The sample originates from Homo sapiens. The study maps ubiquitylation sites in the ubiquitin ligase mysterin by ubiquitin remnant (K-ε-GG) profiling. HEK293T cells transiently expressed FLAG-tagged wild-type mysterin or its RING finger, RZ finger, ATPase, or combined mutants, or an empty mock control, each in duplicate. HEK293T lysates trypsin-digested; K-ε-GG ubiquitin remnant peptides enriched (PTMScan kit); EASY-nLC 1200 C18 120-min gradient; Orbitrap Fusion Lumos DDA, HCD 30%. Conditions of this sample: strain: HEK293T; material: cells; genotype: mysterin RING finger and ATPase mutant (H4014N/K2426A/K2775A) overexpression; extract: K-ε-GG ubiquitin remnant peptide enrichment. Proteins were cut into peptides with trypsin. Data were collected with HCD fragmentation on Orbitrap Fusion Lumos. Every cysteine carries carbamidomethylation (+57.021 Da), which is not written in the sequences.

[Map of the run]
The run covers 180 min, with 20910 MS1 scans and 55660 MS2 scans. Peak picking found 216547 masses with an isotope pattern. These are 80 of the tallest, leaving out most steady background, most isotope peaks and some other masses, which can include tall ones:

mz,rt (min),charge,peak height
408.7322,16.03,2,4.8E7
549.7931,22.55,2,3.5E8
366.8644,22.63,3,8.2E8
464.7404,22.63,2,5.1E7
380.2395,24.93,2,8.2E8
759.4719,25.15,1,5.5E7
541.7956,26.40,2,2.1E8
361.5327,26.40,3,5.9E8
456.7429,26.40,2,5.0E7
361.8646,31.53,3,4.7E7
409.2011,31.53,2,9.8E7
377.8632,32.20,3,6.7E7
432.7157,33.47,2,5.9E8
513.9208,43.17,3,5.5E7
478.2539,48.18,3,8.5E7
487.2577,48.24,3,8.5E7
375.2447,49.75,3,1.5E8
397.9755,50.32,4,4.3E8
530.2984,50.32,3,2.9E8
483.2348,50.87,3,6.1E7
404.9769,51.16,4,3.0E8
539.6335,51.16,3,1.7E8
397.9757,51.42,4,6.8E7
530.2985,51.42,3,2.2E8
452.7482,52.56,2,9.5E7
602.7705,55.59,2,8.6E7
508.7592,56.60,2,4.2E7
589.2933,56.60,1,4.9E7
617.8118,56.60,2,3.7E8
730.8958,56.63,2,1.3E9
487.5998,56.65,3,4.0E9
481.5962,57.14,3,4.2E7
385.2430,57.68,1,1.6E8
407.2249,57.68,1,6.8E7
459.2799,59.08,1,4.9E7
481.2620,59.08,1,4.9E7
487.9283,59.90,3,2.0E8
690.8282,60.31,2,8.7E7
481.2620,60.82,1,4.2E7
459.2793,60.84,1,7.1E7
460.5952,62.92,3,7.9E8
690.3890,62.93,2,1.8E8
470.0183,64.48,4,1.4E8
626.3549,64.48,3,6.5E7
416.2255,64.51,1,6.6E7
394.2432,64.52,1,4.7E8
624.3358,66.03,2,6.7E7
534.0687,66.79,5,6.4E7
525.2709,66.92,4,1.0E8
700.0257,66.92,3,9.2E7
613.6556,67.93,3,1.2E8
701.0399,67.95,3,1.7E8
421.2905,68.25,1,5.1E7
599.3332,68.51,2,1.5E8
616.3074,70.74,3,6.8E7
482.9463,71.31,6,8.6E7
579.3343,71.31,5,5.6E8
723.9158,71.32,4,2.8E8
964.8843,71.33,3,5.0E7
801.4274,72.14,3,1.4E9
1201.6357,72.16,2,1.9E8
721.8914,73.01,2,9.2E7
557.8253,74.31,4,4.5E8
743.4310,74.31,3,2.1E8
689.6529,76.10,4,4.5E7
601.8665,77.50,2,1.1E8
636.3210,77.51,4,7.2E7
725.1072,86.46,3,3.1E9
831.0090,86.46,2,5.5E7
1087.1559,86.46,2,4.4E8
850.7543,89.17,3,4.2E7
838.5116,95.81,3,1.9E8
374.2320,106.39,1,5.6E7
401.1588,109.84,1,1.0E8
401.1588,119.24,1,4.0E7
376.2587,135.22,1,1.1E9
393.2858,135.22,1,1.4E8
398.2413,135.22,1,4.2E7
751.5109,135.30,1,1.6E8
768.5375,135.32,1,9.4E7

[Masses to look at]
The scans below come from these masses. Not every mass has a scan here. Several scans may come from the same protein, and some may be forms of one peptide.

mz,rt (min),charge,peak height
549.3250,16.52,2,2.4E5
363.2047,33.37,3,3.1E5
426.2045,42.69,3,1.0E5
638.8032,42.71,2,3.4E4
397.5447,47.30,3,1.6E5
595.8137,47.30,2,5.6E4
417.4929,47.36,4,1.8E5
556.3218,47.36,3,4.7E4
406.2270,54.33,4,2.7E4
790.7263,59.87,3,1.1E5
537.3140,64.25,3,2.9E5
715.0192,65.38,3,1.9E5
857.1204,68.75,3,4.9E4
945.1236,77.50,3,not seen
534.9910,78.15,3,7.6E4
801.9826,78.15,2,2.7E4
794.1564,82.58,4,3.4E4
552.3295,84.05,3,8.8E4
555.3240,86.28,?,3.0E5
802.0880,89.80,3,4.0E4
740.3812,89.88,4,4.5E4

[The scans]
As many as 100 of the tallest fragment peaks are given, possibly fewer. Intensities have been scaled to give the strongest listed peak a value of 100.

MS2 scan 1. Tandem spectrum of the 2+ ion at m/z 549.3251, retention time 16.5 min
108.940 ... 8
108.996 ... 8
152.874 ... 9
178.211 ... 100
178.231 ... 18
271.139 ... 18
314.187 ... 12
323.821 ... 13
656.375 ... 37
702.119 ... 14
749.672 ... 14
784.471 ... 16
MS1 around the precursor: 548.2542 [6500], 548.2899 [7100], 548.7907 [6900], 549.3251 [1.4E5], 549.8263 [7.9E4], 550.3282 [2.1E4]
Suggested sequence: AK(gg)KPAAAAGAK (low, 60%)
Matched peaks:
- 271.139: internal AAAG
- 314.187: b2
- 656.375: y8
- 784.471: y9

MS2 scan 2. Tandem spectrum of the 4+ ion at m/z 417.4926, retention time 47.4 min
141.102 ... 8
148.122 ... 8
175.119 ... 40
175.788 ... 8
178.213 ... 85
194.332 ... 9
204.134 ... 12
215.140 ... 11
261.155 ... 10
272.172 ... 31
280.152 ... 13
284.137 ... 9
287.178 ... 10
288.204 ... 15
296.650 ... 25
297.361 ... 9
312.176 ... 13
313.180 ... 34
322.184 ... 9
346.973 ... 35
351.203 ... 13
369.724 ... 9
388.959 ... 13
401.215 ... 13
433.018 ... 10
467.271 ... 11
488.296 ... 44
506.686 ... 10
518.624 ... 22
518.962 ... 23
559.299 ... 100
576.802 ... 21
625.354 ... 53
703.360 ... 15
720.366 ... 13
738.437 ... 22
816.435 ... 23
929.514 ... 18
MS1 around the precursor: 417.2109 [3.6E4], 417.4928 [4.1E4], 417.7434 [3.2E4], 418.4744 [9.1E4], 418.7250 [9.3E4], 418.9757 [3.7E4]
Suggested sequence: LSRPFQSIIHAK(gg)R (high, 99%)
Matched peaks:
- 175.119: y1
- 313.180: y4^2
- 322.184: internal IHA
- 369.724: y5^2
- 488.296: y3
- 518.624: y12^3
- 518.962: y12^3+i
- 625.354: y4
- 738.437: y5
- 816.435: b7
- 929.514: b8

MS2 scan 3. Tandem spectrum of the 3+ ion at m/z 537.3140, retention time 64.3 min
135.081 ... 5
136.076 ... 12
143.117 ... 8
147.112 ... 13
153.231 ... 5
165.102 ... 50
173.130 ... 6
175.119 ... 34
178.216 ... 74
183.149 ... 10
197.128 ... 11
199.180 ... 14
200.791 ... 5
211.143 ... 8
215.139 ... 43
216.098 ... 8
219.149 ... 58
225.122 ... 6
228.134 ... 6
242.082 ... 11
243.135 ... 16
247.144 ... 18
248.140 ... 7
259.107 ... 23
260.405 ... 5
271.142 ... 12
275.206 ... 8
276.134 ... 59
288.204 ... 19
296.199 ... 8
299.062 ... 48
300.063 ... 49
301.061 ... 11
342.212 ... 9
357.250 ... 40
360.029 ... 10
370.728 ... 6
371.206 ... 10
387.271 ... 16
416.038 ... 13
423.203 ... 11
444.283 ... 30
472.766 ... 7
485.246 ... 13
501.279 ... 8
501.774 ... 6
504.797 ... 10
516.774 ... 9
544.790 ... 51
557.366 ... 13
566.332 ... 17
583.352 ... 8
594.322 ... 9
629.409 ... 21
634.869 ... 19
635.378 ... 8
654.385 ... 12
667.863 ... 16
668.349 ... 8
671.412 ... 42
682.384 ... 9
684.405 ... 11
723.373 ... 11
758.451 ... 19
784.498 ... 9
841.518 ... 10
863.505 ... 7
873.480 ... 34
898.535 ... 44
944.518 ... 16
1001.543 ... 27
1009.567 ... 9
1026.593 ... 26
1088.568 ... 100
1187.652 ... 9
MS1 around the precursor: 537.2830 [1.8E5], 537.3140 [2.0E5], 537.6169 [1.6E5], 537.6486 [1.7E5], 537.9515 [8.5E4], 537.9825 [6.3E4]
Suggested sequence: ELVK(gg)QGGLNLSPLK (high, 99%)
Matched peaks:
- 147.112: y1
- 215.139: a2
- 225.122: b2-H2O
- 228.134: internal GGL
- 243.135: b2
- 357.250: y3
- 444.283: y4
- 485.246: internal K(gg)QGG
- 504.797: y10-H2O^2
- 557.366: y5
- 566.332: b4-H2O
- 634.869: y11^2
- 654.385: y6-NH3
- 671.412: y6
- 684.405: y12^2
- 784.498: y7
- 841.518: y8
- 898.535: y9
- 1009.567: y10-NH3
- 1026.593: y10

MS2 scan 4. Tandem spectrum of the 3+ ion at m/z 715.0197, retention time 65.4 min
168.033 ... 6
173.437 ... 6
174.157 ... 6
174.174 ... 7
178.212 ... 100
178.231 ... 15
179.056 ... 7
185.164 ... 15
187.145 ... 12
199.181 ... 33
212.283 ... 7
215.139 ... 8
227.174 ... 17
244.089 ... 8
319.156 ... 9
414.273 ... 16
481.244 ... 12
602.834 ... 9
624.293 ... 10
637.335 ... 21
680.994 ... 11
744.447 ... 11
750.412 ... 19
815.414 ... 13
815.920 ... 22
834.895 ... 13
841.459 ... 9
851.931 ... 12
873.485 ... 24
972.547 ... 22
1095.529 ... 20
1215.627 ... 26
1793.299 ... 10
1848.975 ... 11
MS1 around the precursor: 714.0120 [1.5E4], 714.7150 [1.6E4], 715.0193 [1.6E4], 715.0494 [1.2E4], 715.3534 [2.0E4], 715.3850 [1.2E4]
Suggested sequence: LLTFGCNK(gg)CGQLGVGNYK (fairly high, 90%)
Matched peaks:
- 199.181: a2
- 227.174: b2
- 481.244: y4
- 624.293: b10-H2O^2
- 637.335: y6
- 750.412: y7
- 834.895: y14^2
- 1095.529: y10

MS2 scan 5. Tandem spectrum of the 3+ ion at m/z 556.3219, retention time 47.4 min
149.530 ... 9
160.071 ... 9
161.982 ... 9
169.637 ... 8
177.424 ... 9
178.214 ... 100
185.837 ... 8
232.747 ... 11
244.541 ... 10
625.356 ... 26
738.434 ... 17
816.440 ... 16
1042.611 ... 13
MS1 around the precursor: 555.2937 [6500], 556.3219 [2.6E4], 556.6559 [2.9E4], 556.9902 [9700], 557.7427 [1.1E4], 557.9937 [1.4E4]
Same neutral mass as scan 2, at another charge and at about the same time. Shared peaks include that scan's b7, y4 and y5.
Suggested sequence: LSRPFQSIIHAK(gg)R (fairly high, 90%)
Matched peaks:
- 625.356: y4
- 738.434: y5
- 816.440: b7
- 1042.611: b9

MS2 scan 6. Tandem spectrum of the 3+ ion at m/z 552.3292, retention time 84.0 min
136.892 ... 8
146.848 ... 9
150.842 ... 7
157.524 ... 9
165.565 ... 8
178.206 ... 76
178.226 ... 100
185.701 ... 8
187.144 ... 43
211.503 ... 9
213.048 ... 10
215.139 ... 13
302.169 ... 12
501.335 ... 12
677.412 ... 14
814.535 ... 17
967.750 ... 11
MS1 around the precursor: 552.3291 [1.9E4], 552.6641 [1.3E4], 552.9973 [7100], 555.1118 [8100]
Suggested sequence: TLSPEAK(gg)SLLAGLLK (fairly high, 90%)
Matched peaks:
- 187.144: y3^2
- 215.139: b2
- 302.169: b3
- 501.335: y5
- 677.412: y12^2
- 814.535: y8

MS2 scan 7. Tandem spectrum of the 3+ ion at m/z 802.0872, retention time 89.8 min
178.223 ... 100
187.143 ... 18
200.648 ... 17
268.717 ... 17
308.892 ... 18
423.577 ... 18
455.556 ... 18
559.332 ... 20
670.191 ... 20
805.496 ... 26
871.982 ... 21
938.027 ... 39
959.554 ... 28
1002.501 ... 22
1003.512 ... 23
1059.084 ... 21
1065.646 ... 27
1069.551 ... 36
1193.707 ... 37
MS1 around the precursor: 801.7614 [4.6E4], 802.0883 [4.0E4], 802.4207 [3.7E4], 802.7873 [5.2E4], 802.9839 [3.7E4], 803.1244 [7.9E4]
Suggested sequence: CQK(gg)LTDDHVQFLIYQILR (low, 60%)
Matched peaks:
- 805.496: y6
- 871.982: y14-H2O^2
- 1002.501: b15^2
- 1065.646: y8
- 1193.707: y9

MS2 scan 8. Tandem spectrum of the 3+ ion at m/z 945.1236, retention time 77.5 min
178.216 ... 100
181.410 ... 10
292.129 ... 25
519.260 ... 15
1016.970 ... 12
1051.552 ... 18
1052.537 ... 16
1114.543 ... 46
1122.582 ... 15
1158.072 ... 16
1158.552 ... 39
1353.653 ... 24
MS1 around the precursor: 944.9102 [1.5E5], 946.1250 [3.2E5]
Suggested sequence: YQNLSPVGSGAYGSVCAAFDTK(gg)TGLR (low, 60%)
Matched peaks:
- 292.129: b2
- 519.260: b4
- 1051.552: y8
- 1114.543: y21^2
- 1122.582: y9
- 1158.072: y22^2
- 1353.653: y11

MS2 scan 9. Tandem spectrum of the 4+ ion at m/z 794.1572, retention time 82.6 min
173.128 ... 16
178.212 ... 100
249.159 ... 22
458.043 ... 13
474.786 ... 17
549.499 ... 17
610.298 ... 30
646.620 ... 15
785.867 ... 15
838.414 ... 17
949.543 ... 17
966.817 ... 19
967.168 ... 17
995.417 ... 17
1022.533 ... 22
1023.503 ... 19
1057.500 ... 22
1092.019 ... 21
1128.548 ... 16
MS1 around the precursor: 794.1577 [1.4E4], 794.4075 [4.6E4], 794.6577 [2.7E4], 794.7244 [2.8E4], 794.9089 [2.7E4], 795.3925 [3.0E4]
Suggested sequence: unassigned

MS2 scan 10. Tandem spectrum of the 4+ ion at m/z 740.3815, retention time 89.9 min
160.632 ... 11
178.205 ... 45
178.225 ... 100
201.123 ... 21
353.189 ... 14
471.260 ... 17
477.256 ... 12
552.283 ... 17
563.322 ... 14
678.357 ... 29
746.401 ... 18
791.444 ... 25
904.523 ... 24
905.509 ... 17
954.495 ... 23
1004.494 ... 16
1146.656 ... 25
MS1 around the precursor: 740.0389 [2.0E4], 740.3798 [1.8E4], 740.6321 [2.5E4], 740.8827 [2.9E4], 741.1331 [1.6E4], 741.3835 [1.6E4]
Suggested sequence: DLK(gg)PSNLAVNEDCELK(gg)ILDFGLAR (very low, 35%)
Matched peaks:
- 201.123: a2
- 471.260: b3
- 477.256: b8^2
- 563.322: y5
- 678.357: y6
- 791.444: y7
- 904.523: y8
- 1146.656: y9

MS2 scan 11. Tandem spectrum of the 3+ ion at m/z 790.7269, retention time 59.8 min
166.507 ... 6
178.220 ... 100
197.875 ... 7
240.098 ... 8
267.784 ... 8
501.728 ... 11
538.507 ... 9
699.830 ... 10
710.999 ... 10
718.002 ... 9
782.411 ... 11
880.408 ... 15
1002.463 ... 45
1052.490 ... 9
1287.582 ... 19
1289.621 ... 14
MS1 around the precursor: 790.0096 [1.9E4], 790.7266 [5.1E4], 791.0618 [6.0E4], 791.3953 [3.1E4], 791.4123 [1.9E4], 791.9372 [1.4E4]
Suggested sequence: AIQQAVGSSLQGDLPNDK(gg)DGSR (low, 60%)
Matched peaks:
- 501.728: y8^2
- 699.830: y12-NH3^2
- 880.408: y16^2
- 1002.463: y8
- 1287.582: y11

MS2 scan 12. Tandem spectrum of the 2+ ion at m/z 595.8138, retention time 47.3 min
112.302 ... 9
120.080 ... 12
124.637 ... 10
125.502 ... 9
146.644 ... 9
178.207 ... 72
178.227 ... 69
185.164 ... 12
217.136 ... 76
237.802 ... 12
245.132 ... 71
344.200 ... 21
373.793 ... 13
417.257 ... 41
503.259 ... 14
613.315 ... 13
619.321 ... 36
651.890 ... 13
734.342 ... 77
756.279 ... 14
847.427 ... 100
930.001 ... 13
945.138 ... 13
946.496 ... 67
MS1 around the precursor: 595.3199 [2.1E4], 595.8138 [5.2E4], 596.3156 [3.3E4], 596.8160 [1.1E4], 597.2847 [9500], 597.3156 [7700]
Suggested sequence: MLVLDSDK(gg)R (high, 99%)
Matched peaks:
- 217.136: a2
- 245.132: b2
- 344.200: b3
- 417.257: y2
- 619.321: y4
- 734.342: y5
- 847.427: y6
- 946.496: y7

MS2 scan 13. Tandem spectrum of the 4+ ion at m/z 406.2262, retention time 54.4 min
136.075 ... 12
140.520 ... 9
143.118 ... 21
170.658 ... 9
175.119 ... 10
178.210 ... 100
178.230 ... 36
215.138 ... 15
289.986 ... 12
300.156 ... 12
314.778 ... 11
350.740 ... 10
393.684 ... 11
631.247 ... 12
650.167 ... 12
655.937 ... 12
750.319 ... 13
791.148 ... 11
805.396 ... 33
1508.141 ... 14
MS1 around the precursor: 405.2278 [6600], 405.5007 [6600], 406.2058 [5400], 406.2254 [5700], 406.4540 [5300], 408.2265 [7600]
Suggested sequence: no confident match

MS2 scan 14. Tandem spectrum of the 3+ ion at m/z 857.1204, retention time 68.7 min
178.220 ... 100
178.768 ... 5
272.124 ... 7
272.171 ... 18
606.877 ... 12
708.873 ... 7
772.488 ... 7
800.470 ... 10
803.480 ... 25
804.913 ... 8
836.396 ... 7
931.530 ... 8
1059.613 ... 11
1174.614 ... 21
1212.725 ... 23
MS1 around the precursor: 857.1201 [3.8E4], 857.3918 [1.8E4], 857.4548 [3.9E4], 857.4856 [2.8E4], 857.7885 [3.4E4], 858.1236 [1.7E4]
Suggested sequence: VGDVQGQESESQLPTK(gg)IILTGQK (low, 55%)
Matched peaks:
- 272.124: b3
- 606.877: y10^2
- 772.488: y7
- 1212.725: y10

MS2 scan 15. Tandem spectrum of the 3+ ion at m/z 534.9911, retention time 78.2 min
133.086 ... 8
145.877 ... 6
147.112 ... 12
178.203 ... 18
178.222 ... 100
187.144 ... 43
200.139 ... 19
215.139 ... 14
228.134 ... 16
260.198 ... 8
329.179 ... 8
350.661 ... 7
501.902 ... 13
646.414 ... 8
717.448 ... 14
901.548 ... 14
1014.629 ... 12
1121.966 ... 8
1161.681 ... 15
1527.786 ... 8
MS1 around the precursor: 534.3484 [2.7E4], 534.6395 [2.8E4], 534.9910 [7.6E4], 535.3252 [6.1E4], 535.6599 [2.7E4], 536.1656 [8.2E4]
Suggested sequence: TLNIFLTK(gg)ANLIK (high, 99%)
Matched peaks:
- 147.112: y1
- 187.144: y3^2
- 215.139: b2
- 260.198: y2
- 329.179: b3
- 901.548: y7
- 1014.629: y8
- 1161.681: y9

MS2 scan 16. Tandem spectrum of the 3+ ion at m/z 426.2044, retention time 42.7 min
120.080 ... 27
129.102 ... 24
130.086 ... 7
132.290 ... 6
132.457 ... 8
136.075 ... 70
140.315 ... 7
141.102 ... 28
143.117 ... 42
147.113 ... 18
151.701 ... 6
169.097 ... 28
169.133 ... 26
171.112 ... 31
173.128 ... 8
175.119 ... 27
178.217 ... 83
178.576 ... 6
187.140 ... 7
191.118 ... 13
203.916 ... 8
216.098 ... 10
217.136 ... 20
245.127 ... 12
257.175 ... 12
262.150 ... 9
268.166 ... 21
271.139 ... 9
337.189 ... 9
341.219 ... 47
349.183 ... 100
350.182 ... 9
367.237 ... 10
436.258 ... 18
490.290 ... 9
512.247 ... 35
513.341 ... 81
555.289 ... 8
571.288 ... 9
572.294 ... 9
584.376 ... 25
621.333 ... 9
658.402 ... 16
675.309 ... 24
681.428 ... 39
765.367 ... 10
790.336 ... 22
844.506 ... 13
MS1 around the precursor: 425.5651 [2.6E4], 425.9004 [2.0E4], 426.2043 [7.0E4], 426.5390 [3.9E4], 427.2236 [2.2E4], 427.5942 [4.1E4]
Suggested sequence: LMK(gg)DYYSSR (high, 99%)
Matched peaks:
- 136.075: Imm-Y
- 175.119: y1
- 217.136: a2
- 262.150: y2
- 349.183: y3
- 512.247: y4
- 675.309: y5
- 765.367: b5
- 790.336: y6

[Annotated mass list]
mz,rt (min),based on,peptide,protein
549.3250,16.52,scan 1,AK(gg)KPAAAAGAK (uncertain),"H1-4, if the peptide is right"
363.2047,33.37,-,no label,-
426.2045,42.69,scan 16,LMK(gg)DYYSSR,CMSS1
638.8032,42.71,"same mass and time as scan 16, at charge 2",LMK(gg)DYYSSR,CMSS1
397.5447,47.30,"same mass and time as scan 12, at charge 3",MLVLDSDK(gg)R,MAPK14
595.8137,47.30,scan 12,MLVLDSDK(gg)R,MAPK14
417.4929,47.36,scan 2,LSRPFQSIIHAK(gg)R,MAPK14
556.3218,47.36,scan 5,LSRPFQSIIHAK(gg)R,MAPK14
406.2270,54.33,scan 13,no label,-
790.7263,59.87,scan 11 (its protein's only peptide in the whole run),AIQQAVGSSLQGDLPNDK(gg)DGSR (uncertain),"SCAF1, if the peptide is right (rests on one peptide)"
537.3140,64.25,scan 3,ELVK(gg)QGGLNLSPLK,CMSS1
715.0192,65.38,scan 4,LLTFGCNK(gg)CGQLGVGNYK,NEK9
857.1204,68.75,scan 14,VGDVQGQESESQLPTK(gg)IILTGQK (uncertain),"VCPIP1, if the peptide is right"
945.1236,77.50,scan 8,YQNLSPVGSGAYGSVCAAFDTK(gg)TGLR (uncertain),"MAPK14, if the peptide is right"
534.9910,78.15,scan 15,TLNIFLTK(gg)ANLIK,NEK9
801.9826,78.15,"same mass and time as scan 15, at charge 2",TLNIFLTK(gg)ANLIK,NEK9
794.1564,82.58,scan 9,no label,-
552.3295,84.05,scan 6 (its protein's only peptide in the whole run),TLSPEAK(gg)SLLAGLLK,AKT2 (rests on one peptide)
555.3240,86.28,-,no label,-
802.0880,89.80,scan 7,CQK(gg)LTDDHVQFLIYQILR (uncertain),"MAPK14, if the peptide is right"
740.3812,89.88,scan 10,DLK(gg)PSNLAVNEDCELK(gg)ILDFGLAR (only a guess),"MAPK14, if the peptide is right"

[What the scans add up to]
- Scans 2, 5 and 12: 2 peptides of Mitogen-activated protein kinase 14 (MAPK14, Q16539). These scans cover residues 55-67 and 288-296 of its 360 residues. Scans 7, 8 and 10 may belong here too.
- Scans 3 and 16: 2 peptides of Protein CMSS1 (CMSS1, Q9BQ75). These scans cover residues 98-106 and 218-231 of its 279 residues.
- Scans 4 and 15: 2 peptides of Serine/threonine-protein kinase Nek9 (NEK9, Q8TD19). These scans cover residues 179-191 and 618-635 of its 979 residues.